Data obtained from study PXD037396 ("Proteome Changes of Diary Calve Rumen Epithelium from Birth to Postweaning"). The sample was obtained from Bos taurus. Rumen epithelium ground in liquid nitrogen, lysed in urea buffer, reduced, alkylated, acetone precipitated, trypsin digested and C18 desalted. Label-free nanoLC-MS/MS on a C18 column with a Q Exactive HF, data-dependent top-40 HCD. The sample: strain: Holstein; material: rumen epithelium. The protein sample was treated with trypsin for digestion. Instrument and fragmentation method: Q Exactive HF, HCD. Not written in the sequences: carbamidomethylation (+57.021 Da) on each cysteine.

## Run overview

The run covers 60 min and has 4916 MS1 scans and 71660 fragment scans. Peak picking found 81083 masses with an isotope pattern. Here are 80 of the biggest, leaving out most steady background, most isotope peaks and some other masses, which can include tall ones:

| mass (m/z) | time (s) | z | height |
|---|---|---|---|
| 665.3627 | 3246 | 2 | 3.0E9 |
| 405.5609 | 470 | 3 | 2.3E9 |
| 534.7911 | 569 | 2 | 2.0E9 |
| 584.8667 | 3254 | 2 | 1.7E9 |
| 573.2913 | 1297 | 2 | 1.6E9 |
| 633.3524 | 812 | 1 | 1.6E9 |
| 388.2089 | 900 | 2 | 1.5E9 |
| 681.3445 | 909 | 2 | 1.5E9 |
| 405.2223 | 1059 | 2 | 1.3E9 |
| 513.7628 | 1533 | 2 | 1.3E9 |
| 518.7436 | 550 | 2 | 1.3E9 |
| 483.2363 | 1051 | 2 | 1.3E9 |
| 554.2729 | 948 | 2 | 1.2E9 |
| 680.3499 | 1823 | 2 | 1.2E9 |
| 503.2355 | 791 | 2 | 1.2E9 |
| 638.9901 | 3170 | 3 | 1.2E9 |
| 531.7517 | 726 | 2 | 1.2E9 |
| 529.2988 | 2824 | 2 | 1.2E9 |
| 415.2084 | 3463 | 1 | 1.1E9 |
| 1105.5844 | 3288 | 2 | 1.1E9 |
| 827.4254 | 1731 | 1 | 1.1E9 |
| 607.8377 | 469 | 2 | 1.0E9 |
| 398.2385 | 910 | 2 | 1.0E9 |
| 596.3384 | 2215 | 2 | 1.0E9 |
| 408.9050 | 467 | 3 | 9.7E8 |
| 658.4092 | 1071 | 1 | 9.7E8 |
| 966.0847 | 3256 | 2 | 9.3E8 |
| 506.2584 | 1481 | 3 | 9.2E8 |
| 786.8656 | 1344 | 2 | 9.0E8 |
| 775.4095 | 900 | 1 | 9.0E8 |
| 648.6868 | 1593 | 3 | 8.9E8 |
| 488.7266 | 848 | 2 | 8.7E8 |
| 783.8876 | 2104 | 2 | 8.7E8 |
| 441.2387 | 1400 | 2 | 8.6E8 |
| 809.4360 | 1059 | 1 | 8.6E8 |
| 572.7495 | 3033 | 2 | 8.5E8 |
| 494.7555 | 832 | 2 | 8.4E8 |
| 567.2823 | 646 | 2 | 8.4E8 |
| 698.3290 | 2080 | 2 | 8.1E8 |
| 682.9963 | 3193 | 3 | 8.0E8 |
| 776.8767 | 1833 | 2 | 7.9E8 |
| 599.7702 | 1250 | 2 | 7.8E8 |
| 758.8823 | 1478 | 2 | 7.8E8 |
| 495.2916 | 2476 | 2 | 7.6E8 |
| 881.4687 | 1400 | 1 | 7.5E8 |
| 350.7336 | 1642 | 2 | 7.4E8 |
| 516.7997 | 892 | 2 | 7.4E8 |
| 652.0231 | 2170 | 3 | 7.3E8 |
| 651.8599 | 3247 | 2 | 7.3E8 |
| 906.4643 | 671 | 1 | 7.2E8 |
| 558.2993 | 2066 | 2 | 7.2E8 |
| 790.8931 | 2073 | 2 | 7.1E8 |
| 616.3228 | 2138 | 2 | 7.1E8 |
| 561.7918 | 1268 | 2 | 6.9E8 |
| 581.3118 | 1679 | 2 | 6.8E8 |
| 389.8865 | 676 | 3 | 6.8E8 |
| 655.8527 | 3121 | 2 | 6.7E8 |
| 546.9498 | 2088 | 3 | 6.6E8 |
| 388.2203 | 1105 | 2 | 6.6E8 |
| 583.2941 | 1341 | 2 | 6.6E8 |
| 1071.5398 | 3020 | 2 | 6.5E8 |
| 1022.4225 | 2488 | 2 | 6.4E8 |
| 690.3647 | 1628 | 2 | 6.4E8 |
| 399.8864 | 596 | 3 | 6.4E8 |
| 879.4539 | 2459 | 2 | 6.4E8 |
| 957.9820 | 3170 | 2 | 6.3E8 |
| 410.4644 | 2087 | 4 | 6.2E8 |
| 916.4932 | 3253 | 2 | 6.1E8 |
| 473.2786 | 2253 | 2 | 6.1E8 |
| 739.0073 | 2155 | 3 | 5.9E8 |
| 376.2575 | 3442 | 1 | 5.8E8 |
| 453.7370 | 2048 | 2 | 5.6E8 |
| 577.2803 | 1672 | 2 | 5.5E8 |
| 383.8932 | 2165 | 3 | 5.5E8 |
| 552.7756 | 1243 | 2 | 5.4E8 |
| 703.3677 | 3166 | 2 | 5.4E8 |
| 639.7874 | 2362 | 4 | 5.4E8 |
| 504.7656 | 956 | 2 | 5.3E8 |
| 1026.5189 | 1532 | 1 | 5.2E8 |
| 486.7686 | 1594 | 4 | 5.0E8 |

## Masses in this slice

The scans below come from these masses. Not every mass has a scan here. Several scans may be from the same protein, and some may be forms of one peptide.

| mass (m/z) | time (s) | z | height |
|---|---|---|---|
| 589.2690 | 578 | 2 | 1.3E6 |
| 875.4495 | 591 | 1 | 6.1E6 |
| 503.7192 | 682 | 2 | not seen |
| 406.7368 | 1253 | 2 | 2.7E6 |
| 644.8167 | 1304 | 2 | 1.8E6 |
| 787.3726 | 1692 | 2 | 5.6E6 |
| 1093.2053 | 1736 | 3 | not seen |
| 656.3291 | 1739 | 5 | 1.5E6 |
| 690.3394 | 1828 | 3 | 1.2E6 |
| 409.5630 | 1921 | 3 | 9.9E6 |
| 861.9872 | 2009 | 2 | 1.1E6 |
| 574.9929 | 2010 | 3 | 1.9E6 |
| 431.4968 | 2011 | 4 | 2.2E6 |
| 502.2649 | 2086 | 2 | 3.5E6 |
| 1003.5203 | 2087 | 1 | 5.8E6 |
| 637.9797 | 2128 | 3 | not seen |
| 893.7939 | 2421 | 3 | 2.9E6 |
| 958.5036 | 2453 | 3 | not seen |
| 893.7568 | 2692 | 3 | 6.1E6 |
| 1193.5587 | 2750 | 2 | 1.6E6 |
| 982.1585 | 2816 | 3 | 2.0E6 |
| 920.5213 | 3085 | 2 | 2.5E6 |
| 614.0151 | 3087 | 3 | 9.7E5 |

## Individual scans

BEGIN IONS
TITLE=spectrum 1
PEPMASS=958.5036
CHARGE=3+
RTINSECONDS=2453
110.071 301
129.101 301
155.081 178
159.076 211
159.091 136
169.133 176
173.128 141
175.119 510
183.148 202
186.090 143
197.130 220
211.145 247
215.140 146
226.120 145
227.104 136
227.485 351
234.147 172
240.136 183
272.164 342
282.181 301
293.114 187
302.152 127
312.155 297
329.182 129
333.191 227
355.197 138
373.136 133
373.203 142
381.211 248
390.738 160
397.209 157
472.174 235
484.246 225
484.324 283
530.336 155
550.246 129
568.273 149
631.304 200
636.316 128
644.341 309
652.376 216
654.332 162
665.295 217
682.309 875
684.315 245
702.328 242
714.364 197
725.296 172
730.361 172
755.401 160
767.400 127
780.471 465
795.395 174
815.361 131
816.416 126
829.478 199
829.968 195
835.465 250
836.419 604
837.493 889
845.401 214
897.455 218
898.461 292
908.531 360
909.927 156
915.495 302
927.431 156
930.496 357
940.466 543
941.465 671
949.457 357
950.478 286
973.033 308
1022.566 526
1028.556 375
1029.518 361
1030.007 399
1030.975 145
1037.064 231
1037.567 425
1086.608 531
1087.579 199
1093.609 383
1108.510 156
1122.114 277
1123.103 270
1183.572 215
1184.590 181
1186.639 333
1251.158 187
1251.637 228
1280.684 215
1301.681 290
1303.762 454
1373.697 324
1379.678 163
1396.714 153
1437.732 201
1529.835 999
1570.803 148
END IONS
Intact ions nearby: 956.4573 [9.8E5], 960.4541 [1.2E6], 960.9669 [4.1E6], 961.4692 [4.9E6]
Best candidate: SALTEEAVQSAEKPEPLANAGPQAPVLR
Match confidence: 99%
From: Large ribosomal subunit protein uL4m (MRPL4, Q32PI6)
Interpreted peaks: b2+ 159.076 | y1+ 175.119 | int(AGP) 226.120 | b3+ 272.164 | int(PLA) 282.181 | int(AEK) 329.182 | b4-H2O+ 355.197 | b4+ 373.203 | y7++ 390.738 | b5-H2O+ 484.246 | y4+ 484.324 | b6+ 631.304 | y13++ 652.376 | b7-H2O+ 684.315 | b7+ 702.328 | y7+ 780.471 | y16++ 829.478 | y8+ 837.493 | y9+ 908.531 | y19++ 973.033 | y10+ 1022.566 | y20-NH3++ 1028.556 | y20++ 1037.064 | y20++ isotope 1037.567 | y21++ 1086.608 | y11+ 1093.609 | y22++ 1122.114 | y23++ 1186.639 | y24++ 1251.158 | y25++ 1301.681 | y13+ 1303.762 | y15+ 1529.835

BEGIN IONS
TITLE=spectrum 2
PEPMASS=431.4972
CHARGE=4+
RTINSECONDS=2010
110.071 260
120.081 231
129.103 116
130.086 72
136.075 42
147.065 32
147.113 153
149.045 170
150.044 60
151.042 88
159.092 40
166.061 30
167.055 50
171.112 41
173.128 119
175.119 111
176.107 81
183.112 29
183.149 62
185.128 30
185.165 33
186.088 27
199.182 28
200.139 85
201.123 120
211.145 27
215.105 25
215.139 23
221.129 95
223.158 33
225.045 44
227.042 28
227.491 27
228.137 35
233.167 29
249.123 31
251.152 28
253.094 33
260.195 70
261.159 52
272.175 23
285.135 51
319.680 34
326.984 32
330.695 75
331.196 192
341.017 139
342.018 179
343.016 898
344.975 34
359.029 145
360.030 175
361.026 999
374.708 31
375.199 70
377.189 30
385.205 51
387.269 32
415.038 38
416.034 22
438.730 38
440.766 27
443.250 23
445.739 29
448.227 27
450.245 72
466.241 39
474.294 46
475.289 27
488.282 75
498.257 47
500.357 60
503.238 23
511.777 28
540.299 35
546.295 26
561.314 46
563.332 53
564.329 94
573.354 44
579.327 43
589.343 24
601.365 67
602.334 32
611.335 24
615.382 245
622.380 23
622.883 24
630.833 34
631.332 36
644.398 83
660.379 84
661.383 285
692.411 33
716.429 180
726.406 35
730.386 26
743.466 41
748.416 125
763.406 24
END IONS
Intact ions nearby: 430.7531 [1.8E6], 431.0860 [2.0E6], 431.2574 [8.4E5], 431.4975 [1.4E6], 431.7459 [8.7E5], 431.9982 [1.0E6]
Best candidate: NIDHHILHVAVDVIK
Match confidence: 90%
From: Prostaglandin G/H synthase 1 (PTGS1, O62664)
Interpreted peaks: immonium H 110.071 | y1-H2O+ 129.103 | y1-NH3+ 130.086 | y1+ 147.113 | a2+ 200.139 | b2+ 228.137 | y2+ 260.195 | y8++ 440.766 | y4+ 474.294 | b9++ 540.299 | y5+ 573.354 | y11++ 622.380 | y11++ isotope 622.883 | y6+ 644.398 | y7+ 743.466 | y13++ 748.416

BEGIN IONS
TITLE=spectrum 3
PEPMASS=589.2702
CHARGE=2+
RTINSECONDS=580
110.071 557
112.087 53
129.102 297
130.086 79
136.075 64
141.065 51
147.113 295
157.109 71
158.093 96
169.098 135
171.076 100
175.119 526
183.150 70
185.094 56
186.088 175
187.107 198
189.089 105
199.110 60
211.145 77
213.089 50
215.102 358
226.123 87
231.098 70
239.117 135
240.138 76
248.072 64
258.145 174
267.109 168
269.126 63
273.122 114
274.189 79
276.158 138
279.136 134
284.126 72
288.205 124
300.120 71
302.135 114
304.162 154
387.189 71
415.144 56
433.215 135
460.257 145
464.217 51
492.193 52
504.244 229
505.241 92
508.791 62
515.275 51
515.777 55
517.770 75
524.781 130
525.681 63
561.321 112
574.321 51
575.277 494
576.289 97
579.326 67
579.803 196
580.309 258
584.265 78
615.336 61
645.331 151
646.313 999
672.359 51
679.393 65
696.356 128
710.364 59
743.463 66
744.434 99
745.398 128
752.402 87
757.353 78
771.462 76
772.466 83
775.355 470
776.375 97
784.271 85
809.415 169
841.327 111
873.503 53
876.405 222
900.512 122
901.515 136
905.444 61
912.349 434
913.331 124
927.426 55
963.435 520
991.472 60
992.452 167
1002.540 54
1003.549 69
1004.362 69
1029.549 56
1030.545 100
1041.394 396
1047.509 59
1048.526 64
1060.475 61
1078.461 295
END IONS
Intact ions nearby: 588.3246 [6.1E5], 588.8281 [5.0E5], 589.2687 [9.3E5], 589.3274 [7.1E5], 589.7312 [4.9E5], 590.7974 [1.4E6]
Best candidate: VDSTEAAAEER
Match confidence: 99%
From: Family with sequence similarity 83 member H (FAM83H, A0A3Q1M4P9)
Interpreted peaks: immonium R-NH3 112.087 | y1-H2O+ 157.109 | y1-NH3+ 158.093 | y1+ 175.119 | a2+ 187.107 | b2+ 215.102 | y5-H2O++ 279.136 | b3-H2O+ 284.126 | b3+ 302.135 | y2+ 304.162 | y4+ 504.244 | y5+ 575.277 | y6+ 646.313 | y7-H2O+ 757.353 | y7+ 775.355 | y8+ 876.405 | y9+ 963.435 | y10+ 1078.461

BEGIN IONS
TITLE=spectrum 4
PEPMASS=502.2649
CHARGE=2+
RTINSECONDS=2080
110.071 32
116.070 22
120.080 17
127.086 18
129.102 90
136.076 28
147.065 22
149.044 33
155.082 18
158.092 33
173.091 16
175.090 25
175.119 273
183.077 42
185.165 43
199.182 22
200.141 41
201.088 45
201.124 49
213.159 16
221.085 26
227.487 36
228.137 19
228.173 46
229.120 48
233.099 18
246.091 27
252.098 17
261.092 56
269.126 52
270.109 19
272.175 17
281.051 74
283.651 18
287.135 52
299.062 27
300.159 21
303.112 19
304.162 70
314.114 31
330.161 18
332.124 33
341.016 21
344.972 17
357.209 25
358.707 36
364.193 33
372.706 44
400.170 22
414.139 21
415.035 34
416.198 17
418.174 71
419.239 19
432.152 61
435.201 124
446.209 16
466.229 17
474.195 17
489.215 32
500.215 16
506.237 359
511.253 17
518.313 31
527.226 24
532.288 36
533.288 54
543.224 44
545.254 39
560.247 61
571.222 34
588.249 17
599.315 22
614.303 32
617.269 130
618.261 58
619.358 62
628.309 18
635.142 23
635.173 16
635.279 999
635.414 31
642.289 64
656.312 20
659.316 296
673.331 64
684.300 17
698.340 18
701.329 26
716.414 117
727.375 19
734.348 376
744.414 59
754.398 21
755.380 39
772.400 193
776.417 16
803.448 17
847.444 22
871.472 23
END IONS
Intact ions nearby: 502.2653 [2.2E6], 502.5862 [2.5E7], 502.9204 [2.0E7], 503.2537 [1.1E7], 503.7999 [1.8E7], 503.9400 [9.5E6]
Best candidate: (ac)-ASSPTVLMR
Match confidence: 90%
From: 3'(2'),5'-bisphosphate nucleotidase 1 (BPNT1, Q3ZCK3)
Interpreted peaks: y1-NH3+ 158.092 | a2+ 173.091 | y1+ 175.119 | b2-H2O+ 183.077 | b2+ 201.088 | b3-H2O+ 270.109 | y6++ 358.707 | y3+ 419.239 | y4+ 518.313 | y5+ 619.358 | y6+ 716.414 | y7+ 803.448
Further peaks fit a co-eluting peptide: VKEGMNIVEAMER (3+, m/z 502.59): y2+ 304.162 | y3+ 435.201 | y4+ 506.237 | y5+ 635.279 | b6+ 659.316 | y6+ 734.348 | b7+ 772.400 | b8+ 871.472

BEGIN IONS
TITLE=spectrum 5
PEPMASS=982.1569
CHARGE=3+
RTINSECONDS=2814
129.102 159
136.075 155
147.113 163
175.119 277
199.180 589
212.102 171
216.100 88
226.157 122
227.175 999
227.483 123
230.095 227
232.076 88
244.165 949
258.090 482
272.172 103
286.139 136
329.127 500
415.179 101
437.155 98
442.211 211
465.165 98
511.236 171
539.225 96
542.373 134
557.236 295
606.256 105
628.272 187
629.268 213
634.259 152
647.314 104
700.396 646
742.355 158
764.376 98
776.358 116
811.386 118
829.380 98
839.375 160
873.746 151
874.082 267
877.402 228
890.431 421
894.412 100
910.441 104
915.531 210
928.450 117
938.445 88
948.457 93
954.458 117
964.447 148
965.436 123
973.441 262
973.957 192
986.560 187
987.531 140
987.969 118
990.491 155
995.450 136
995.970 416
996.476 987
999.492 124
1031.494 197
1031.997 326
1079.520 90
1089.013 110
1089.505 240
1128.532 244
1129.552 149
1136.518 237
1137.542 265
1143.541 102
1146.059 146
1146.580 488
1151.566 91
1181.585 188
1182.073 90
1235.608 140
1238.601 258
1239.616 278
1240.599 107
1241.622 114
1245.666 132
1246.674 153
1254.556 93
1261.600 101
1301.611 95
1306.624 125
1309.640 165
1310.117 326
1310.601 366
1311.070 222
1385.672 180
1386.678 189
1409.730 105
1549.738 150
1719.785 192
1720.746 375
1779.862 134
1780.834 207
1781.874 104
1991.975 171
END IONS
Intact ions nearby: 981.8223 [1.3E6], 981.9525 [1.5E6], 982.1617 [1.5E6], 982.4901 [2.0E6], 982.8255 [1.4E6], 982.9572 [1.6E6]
Best candidate: LLVPCALDAPN(deam)PNCYVCASKPEVTVR
Match confidence: 95%
From: SUMO-activating enzyme subunit 2 (UBA2, A4FV12)
Interpreted peaks: immonium Y 136.075 | y1+ 175.119 | a2+ 199.180 | b2+ 227.175 | int(PCA) 329.127 | int(PCAL) 442.211 | y6+ 700.396 | y13-NH3++ 776.358 | y23+++ 873.746 | y23+++ isotope 874.082 | y15++ 890.431 | y8+ 915.531 | y9+ 986.560 | y17-NH3++ 987.969 | y17++ 996.476 | y18++ 1031.997 | y19++ 1089.505 | y10-NH3+ 1129.552 | y20-NH3++ 1137.542 | y20++ 1146.059 | y10+ 1146.580 | y21++ 1181.585 | y11+ 1245.666 | y11+ isotope 1246.674 | y22++ 1261.600 | y23-NH3++ 1301.611 | y23++ 1310.117 | b25++ 1385.672 | y15+ 1779.862 | b16-H2O+ 1780.834

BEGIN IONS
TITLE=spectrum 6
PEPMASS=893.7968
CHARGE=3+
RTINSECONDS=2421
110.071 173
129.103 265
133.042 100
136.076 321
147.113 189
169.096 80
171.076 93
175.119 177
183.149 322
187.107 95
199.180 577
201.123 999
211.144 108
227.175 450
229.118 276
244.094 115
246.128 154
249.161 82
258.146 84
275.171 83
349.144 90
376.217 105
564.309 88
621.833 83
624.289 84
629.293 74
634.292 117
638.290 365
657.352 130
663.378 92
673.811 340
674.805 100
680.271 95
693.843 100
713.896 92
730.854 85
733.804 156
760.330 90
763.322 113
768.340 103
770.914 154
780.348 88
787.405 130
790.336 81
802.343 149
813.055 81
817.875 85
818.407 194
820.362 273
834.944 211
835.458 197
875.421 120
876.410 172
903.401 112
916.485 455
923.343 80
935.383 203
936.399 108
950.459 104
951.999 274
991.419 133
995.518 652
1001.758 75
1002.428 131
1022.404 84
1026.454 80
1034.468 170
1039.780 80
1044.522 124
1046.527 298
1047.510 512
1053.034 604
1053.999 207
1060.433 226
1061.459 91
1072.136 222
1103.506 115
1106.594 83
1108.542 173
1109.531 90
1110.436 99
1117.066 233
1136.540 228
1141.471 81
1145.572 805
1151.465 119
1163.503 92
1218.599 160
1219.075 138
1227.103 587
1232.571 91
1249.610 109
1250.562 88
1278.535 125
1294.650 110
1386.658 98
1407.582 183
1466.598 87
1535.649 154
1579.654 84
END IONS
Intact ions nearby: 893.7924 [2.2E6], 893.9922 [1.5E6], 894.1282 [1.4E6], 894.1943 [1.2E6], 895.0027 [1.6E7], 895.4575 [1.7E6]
Best candidate: LLYGQDSAYQNIAHYRPISNISR
Match confidence: 99%
From: EMD protein (EMD, Q3SX08)
Interpreted peaks: immonium H 110.071 | immonium Y 136.076 | y1+ 175.119 | a2+ 199.180 | b2+ 227.175 | y10++ 621.833 | y11++ 657.352 | y12++ 713.896 | y13++ 770.914 | y21+++ 818.407 | y14++ 834.944 | y15++ 916.485 | y16++ 951.999 | y17++ 995.518 | y18-NH3++ 1044.522 | y18++ 1053.034 | y19-NH3++ 1108.542 | y19++ 1117.066 | y20++ 1145.572 | y21-NH3++ 1218.599 | y21++ 1227.103

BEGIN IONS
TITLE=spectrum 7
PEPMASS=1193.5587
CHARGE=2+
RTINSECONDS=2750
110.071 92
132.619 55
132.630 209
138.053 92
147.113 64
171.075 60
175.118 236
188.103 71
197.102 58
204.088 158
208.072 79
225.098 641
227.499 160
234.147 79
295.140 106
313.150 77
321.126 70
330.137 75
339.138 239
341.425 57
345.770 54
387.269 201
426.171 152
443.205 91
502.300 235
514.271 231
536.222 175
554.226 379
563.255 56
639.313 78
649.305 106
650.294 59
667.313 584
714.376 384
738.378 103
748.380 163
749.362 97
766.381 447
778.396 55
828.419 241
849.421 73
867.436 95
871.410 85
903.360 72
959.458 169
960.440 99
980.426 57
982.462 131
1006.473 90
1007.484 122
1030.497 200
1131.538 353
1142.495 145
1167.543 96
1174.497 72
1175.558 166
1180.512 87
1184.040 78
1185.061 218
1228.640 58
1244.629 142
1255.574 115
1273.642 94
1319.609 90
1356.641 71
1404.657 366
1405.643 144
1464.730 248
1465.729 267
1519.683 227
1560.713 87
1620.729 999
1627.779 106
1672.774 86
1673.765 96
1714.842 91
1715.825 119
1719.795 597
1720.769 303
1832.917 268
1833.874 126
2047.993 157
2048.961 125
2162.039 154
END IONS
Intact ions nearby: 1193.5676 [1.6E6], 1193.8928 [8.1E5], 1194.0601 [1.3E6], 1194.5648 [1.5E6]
Best candidate: SHNSQLVTDCITAMNPDDVLR
Match confidence: 99%
From: 3'(2'),5'-bisphosphate nucleotidase 1 (BPNT1, Q3ZCK3)
Interpreted peaks: immonium H 110.071 | y1+ 175.118 | a2+ 197.102 | b2+ 225.098 | b3-H2O+ 321.126 | int(NSQ) 330.137 | b3+ 339.138 | y3+ 387.269 | b4+ 426.171 | y4+ 502.300 | b5-H2O+ 536.222 | b5+ 554.226 | b6-H2O+ 649.305 | b6-NH3+ 650.294 | b6+ 667.313 | y6+ 714.376 | b7-H2O+ 748.380 | b7-NH3+ 749.362 | b7+ 766.381 | y7+ 828.419 | b8-H2O+ 849.421 | b8+ 867.436 | y8+ 959.458 | b9+ 982.462 | y9+ 1030.497 | y10+ 1131.538 | b10+ 1142.495 | p-NH3++ 1185.061 | y11+ 1244.629 | b11+ 1255.574 | b12+ 1356.641 | y12+ 1404.657 | y13+ 1519.683 | y14+ 1620.729 | y15+ 1719.795 | y18+ 2047.993 | y19+ 2162.039

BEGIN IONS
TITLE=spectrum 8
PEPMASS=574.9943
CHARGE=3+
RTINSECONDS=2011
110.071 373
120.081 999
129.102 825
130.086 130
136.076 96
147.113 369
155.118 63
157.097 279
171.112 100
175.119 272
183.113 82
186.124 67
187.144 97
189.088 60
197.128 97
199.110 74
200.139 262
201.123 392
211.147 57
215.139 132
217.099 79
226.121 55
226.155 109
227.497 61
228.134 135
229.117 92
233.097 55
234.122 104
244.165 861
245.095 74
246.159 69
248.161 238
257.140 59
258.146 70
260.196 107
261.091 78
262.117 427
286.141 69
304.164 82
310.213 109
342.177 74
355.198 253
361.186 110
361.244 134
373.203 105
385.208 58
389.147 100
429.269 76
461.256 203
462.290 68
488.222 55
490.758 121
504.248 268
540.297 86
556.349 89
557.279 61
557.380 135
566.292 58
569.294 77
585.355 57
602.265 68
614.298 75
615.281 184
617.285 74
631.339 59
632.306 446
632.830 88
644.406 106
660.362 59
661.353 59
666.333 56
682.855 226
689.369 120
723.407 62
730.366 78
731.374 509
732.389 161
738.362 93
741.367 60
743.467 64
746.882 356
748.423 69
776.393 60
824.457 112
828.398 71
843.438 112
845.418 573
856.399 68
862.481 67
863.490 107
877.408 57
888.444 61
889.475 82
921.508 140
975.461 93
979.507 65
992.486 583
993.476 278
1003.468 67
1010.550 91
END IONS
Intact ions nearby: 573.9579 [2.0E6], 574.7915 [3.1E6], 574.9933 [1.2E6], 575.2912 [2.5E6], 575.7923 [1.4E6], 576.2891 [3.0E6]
The same neutral mass as scan 2, in a different charge state and at about the same time. Shared peaks include that scan's b2+, b9++, y1+, y2+, y6+, y7+ and y13++.
Best candidate: NIDHHILHVAVDVIK
Match confidence: 99%
From: Prostaglandin G/H synthase 1 (PTGS1, O62664)
Interpreted peaks: immonium H 110.071 | y1-H2O+ 129.102 | y1-NH3+ 130.086 | y1+ 147.113 | a2+ 200.139 | b2+ 228.134 | y2+ 260.196 | b8++ 490.758 | b9++ 540.297 | b5+ 617.285 | y6+ 644.406 | b12++ 682.855 | b6+ 730.366 | b13++ 732.389 | y7+ 743.467 | y13++ 748.423 | b7+ 843.438 | y8-NH3+ 863.490
Further peaks fit a co-eluting peptide: GVFNVQMEPK (2+, m/z 574.79): b2+ 157.097 | y2+ 244.165 | b3+ 304.164 | y4+ 504.248 | y5+ 632.306 | y6+ 731.374 | y7+ 845.418 | y8+ 992.486

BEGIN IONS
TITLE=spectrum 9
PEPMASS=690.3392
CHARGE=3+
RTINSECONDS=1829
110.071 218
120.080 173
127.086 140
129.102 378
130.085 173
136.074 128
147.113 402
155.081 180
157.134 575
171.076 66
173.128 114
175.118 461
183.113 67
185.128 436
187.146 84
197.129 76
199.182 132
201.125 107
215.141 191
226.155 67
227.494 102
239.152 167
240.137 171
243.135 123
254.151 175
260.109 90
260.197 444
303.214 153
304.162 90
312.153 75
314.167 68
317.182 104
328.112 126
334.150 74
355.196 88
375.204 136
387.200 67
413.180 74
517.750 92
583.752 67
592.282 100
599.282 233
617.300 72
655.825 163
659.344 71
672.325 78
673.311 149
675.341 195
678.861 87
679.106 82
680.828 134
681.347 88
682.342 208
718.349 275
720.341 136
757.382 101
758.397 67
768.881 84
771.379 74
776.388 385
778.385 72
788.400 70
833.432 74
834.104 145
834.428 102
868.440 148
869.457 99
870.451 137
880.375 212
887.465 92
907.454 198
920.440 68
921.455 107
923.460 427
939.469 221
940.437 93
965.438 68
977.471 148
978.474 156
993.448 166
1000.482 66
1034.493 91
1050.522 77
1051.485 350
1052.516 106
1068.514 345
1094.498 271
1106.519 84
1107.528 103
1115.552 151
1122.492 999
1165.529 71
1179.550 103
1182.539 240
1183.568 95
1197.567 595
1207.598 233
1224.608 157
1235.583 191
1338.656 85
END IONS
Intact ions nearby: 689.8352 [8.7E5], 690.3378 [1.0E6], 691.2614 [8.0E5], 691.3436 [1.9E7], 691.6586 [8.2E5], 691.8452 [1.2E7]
Best candidate: QKFETPGVMQFTNEEKR
Match confidence: 99%
From: 2-oxoglutarate dehydrogenase complex component E1 (OGDH, Q148N0)
Interpreted peaks: b2-H2O++ 120.080 | y1+ 175.118 | b2-H2O+ 239.152 | b2-NH3+ 240.137 | int(PGV) 254.151 | y2+ 303.214 | int(TPGV) 355.196 | b3-NH3+ 387.200 | y8-NH3++ 517.750 | b5-NH3+ 617.300 | y5+ 675.341 | y12++ 718.349 | y13++ 768.881 | b7-NH3+ 771.379 | y6+ 776.388 | b7+ 788.400 | b8-H2O+ 869.457 | b8-NH3+ 870.451 | b8+ 887.465 | y7+ 923.460 | b9-H2O+ 1000.482 | y8-NH3+ 1034.493 | y9-NH3+ 1165.529 | y9+ 1182.539 | y11+ 1338.656

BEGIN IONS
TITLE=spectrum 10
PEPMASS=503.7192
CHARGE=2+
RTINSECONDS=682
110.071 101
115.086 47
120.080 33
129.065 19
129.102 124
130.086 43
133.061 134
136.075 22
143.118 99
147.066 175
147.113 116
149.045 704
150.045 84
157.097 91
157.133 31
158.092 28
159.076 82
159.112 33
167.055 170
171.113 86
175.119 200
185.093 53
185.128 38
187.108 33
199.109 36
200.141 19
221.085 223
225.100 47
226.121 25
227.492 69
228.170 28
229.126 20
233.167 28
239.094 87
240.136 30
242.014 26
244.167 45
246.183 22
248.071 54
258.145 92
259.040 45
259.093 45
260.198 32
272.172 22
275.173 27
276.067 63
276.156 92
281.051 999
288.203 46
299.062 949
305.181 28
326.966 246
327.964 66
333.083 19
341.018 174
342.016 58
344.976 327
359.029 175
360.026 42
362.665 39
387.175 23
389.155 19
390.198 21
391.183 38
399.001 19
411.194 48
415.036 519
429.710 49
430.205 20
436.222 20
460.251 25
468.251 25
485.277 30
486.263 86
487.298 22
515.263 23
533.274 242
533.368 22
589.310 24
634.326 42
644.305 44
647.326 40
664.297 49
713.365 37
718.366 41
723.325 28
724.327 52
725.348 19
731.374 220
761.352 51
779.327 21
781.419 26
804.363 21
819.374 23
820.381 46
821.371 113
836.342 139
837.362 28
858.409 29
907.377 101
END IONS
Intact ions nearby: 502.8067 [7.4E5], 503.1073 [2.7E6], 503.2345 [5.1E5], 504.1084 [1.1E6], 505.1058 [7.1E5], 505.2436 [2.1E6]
Best candidate: DCPTPMGTK
Match confidence: 90%
From: Prostaglandin G/H synthase 1 (PTGS1, O62664)
Interpreted peaks: y1-H2O+ 129.102 | y1-NH3+ 130.086 | y1+ 147.113 | a2+ 248.071 | b2+ 276.067 | y3+ 305.181 | y4+ 436.222 | y5-H2O+ 515.263 | y5+ 533.274 | y6+ 634.326 | y7-H2O+ 713.365 | y7+ 731.374

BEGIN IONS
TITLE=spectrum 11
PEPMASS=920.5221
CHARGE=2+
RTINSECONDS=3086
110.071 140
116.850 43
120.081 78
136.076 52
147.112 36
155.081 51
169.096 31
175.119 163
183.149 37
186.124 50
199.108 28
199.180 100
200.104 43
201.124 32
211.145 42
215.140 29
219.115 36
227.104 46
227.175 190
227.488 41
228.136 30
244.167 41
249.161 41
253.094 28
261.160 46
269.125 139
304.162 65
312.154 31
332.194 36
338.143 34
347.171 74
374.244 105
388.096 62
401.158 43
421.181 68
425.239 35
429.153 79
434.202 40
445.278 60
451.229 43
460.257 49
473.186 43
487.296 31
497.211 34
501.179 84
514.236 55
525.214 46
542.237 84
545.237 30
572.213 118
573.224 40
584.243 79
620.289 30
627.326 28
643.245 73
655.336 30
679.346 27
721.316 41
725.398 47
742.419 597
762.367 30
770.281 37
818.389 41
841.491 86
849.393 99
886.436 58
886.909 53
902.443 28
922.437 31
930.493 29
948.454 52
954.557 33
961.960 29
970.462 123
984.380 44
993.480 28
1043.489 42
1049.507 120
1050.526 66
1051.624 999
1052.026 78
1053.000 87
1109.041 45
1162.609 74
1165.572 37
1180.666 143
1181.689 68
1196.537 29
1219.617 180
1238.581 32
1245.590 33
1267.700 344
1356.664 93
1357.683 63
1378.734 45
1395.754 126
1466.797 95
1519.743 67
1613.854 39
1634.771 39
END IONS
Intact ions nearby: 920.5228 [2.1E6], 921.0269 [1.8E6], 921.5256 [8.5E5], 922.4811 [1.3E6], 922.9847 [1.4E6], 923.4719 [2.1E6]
Best candidate: ILFAQSEPLVPSAGALAR
Match confidence: 99%
From: Family with sequence similarity 83 member H (FAM83H, A0A3Q1M4P9)
Interpreted peaks: immonium F 120.081 | y1+ 175.119 | int(PL-CO) 183.149 | int(EP-CO) 199.108 | a2+ 199.180 | int(AQ) 200.104 | int(PL) 211.145 | int(FA) 219.115 | int(EP) 227.104 | b2+ 227.175 | int(LF) 261.160 | int(LFA) 332.194 | int(FAQ) 347.171 | b3+ 374.244 | int(FAQS) 434.202 | b4+ 445.278 | int(LFAQ) 460.257 | y5+ 487.296 | y8-NH3+ 725.398 | y8+ 742.419 | y9+ 841.491 | y11+ 1051.624 | y12+ 1180.666 | y13+ 1267.700 | y14-NH3+ 1378.734 | y14+ 1395.754 | y15+ 1466.797 | y16+ 1613.854

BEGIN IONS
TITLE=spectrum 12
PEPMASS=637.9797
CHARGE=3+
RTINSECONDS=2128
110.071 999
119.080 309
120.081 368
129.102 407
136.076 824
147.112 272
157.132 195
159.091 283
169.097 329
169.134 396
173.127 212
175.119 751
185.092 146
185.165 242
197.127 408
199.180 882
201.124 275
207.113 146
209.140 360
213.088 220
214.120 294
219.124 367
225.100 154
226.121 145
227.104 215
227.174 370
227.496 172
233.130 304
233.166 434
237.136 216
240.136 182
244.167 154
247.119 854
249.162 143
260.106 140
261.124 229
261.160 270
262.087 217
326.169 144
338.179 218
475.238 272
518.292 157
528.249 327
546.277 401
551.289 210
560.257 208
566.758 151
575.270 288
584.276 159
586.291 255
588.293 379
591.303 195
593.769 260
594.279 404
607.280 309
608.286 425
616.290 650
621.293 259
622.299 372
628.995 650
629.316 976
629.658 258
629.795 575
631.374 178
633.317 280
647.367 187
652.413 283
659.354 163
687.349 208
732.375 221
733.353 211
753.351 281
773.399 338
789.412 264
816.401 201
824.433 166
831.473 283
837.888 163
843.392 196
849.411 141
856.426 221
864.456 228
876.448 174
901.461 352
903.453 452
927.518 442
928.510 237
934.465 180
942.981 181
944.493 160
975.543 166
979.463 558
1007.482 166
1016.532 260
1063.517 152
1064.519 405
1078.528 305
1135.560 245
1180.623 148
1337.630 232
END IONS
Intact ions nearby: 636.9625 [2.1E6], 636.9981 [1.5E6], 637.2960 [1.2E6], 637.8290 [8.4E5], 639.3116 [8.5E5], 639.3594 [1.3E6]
Against scan 6, the neutral mass is about 767.45 Da lighter. Shared peaks include that scan's b2+ and y1+. Moved by the same mass, divided by the ion's charge: scan 6's y19++ to 733.353 (y12++ here), y21++ to 843.392 (y14++ here).
Best candidate: LLYGQDSAYQNIAHYR
Match confidence: 99%
From: EMD protein (EMD, Q3SX08)
Interpreted peaks: immonium H 110.071 | immonium Y 136.076 | y1+ 175.119 | a2+ 199.180 | b2+ 227.174 | y2+ 338.179 | y3+ 475.238 | y4+ 546.277 | y5+ 659.354 | y12++ 733.353 | y13-NH3++ 753.351 | y6+ 773.399 | y14++ 843.392 | y7+ 901.461 | y8+ 1064.519 | y9+ 1135.560 | y11+ 1337.630

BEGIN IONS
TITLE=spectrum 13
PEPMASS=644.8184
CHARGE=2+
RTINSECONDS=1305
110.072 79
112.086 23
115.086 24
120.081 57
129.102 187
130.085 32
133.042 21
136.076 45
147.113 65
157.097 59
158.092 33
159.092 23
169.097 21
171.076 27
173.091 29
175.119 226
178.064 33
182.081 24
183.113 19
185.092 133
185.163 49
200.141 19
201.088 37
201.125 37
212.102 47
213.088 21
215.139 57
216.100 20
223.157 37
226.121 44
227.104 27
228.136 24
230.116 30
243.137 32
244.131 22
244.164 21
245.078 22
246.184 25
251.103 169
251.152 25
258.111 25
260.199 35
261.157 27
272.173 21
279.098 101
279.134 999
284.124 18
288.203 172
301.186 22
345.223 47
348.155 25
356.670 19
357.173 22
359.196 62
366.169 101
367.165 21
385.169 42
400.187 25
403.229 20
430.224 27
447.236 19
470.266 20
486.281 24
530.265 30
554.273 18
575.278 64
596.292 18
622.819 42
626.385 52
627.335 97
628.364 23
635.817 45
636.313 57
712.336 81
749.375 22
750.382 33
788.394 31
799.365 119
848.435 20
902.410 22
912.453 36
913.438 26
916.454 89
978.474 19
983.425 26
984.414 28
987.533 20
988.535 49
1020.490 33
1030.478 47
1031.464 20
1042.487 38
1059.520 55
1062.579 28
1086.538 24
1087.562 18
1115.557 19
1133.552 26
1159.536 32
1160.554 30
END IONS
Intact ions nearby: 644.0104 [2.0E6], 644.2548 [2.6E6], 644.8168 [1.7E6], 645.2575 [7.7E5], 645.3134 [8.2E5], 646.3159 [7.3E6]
Best candidate: QTFLSHGDDLR
Match confidence: 99%
From: Family with sequence similarity 83 member H (FAM83H, A0A3Q1M4P9)
Interpreted peaks: immonium H 110.072 | immonium R-NH3 112.086 | immonium F 120.081 | y1-NH3+ 158.092 | y1+ 175.119 | int(LS-H2O) 183.113 | int(LS) 201.125 | b2-H2O+ 212.102 | b2-NH3+ 213.088 | b2+ 230.116 | y5-H2O++ 279.134 | y2+ 288.203 | y6-NH3++ 348.155 | y6++ 356.670 | y7++ 400.187 | y3+ 403.229 | y9++ 530.265 | y5+ 575.278 | p-H2O++ 635.817 | p-H2O++ isotope 636.313 | y6+ 712.336 | y7+ 799.365 | y8+ 912.453 | b9-H2O+ 983.425 | b9-NH3+ 984.414 | y9-NH3+ 1042.487 | y9+ 1059.520

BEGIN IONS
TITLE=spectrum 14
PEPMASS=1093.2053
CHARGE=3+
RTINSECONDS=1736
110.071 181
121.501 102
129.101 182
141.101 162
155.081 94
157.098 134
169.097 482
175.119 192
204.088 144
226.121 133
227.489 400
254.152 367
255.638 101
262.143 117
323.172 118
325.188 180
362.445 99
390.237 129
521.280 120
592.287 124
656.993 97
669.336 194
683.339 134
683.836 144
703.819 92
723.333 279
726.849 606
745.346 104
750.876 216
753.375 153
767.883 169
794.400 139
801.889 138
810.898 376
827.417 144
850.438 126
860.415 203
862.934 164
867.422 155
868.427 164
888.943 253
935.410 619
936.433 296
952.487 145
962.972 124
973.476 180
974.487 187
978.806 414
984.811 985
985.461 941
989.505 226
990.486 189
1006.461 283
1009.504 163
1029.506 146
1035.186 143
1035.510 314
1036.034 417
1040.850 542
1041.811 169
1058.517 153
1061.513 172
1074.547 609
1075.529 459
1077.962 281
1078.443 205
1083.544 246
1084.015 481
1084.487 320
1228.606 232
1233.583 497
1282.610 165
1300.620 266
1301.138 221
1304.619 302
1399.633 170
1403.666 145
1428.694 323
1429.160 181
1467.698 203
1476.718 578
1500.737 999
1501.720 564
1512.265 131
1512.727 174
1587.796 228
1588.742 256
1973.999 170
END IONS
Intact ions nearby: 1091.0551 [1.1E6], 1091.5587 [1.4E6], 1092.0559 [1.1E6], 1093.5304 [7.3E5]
Best candidate: GVPAPGPTPAHSSPELGHSPVAGGLAPDMSDKDK as its M+1 isotope
Match confidence: 90%
From: Family with sequence similarity 83 member H (FAM83H, A0A3Q1M4P9)
Interpreted peaks: immonium H 110.071 | a2+ 129.101 | b2+ 157.098 | int(APG) 226.121 | b3+ 254.152 | y2+ 262.143 | int(PAPG) 323.172 | b4+ 325.188 | y3+ 390.237 | y5+ 592.287 | y6+ 723.333 | y15++ 750.876 | b17-H2O++ 767.883 | y16++ 794.400 | y17++ 862.934 | b19++ 888.943 | y8+ 935.410 | y9+ 1006.461 | y32+++ 1040.850 | y12+ 1233.583 | y26++ 1300.620 | y13+ 1304.619 | y14+ 1403.666 | y30-H2O++ 1467.698 | y30++ 1476.718 | y15+ 1500.737 | y16+ 1587.796

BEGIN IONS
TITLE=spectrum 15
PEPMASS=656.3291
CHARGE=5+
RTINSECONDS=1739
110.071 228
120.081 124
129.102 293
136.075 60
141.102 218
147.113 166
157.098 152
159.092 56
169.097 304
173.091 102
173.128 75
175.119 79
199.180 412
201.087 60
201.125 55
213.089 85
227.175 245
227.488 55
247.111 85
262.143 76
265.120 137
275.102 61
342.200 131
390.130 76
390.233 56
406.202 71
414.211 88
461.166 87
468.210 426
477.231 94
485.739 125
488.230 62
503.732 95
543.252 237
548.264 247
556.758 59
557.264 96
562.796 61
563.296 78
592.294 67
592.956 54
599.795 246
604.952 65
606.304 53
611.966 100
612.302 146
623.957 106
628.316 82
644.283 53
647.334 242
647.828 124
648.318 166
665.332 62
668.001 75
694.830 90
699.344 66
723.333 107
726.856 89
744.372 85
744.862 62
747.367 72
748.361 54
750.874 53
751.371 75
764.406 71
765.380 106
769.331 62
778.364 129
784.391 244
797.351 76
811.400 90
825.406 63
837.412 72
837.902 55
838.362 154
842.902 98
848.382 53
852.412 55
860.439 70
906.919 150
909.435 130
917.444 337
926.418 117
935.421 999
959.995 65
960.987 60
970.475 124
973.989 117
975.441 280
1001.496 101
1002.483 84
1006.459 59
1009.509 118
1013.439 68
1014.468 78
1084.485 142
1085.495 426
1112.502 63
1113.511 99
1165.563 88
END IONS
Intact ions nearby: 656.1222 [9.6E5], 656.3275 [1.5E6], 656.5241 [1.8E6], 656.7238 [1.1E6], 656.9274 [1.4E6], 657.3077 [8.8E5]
Best candidate: GVPAPGPTPAHSSPELGHSPVAGGLAPDMSDKDK as its M+1 isotope
Match confidence: 90%
From: Family with sequence similarity 83 member H (FAM83H, A0A3Q1M4P9)
Interpreted peaks: immonium H 110.071 | a2+ 129.102 | y1+ 147.113 | b2+ 157.098 | y2+ 262.143 | y3+ 390.233 | y8++ 468.210 | y4-NH3+ 488.230 | y9++ 503.732 | y5+ 592.294 | b19+++ 592.956 | y6+ 723.333 | y15++ 750.874 | y15++ isotope 751.371 | y24+++ 811.400 | y7+ 838.362 | y8+ 935.421 | y9+ 1006.459

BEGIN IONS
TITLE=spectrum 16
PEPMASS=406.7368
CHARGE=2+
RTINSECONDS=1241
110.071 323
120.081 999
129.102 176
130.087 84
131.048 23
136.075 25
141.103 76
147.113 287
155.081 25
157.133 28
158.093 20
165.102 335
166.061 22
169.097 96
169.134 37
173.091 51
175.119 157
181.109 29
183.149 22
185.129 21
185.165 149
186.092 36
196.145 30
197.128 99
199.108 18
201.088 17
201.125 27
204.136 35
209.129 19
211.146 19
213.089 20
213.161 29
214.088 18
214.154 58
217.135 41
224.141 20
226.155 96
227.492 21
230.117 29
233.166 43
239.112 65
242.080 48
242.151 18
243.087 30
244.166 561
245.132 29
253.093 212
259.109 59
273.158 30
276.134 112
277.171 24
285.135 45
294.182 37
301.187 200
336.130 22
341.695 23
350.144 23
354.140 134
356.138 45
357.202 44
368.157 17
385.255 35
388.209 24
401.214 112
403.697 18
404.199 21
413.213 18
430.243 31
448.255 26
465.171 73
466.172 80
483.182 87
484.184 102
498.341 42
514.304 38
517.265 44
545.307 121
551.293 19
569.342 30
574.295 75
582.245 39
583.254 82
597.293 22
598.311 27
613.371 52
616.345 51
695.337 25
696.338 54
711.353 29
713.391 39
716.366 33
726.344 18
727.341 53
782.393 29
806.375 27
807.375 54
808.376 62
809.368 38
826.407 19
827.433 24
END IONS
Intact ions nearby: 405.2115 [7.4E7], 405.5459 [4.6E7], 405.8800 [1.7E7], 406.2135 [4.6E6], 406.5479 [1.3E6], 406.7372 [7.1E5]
Best candidate: VPAPFPGK
Match confidence: 99%
From: Family with sequence similarity 83 member H (FAM83H, A0A3Q1M4P9)
Interpreted peaks: immonium F 120.081 | y1-H2O+ 129.102 | y1-NH3+ 130.087 | y1+ 147.113 | a2+ 169.134 | b2+ 197.128 | y2+ 204.136 | y5++ 273.158 | y3+ 301.187 | y7++ 357.202 | y4-H2O+ 430.243 | y4+ 448.255 | y5+ 545.307 | y6+ 616.345 | y7+ 713.391

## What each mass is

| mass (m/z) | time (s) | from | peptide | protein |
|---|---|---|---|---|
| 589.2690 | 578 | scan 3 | VDSTEAAAEER | FAM83H |
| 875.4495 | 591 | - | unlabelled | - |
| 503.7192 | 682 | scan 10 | DCPTPMGTK | PTGS1 |
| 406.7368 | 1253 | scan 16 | VPAPFPGK | FAM83H |
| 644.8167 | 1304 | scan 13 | QTFLSHGDDLR | FAM83H |
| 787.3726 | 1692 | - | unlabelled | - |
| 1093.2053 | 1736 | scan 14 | GVPAPGPTPAHSSPELGHSPVAGGLAPDMSDKDK as its M+1 isotope | FAM83H |
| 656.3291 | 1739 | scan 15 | GVPAPGPTPAHSSPELGHSPVAGGLAPDMSDKDK as its M+1 isotope | FAM83H |
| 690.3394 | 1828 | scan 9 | QKFETPGVMQFTNEEKR | OGDH |
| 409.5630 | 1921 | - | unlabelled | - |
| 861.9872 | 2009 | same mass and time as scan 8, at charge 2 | NIDHHILHVAVDVIK | PTGS1 |
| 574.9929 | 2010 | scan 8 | NIDHHILHVAVDVIK | PTGS1 |
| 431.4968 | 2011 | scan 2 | NIDHHILHVAVDVIK | PTGS1 |
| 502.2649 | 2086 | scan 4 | (ac)-ASSPTVLMR | BPNT1 |
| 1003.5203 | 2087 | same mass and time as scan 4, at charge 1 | (ac)-ASSPTVLMR | BPNT1 |
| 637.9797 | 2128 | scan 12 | LLYGQDSAYQNIAHYR | EMD |
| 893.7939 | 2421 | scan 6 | LLYGQDSAYQNIAHYRPISNISR | EMD |
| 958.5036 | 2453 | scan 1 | SALTEEAVQSAEKPEPLANAGPQAPVLR | MRPL4 |
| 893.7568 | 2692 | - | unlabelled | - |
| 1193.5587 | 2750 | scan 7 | SHNSQLVTDCITAMNPDDVLR | BPNT1 |
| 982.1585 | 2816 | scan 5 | LLVPCALDAPN(deam)PNCYVCASKPEVTVR | UBA2 |
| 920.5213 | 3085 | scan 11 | ILFAQSEPLVPSAGALAR | FAM83H |
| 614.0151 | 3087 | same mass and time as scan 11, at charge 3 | ILFAQSEPLVPSAGALAR | FAM83H |

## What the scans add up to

- Scans 2, 8 and 10: 2 peptides of Prostaglandin G/H synthase 1 (PTGS1, O62664). These scans cover residues 158-166 and 439-453 of its 600 residues.
- Scans 3, 11, 13, 14, 15 and 16: 5 peptides of Family with sequence similarity 83 member H (FAM83H, A0A3Q1M4P9). These scans cover residues 467-484, 624-634, 824-831, 1200-1210 and 1249-1282 of its 1372 residues.
- Scans 4 and 7: 2 peptides of 3'(2'),5'-bisphosphate nucleotidase 1 (BPNT1, Q3ZCK3). These scans cover residues 2-10 and 197-217 of its 308 residues.
- Scans 6 and 12: 2 peptides of EMD protein (EMD, Q3SX08). These scans cover residues 153-175 of its 261 residues.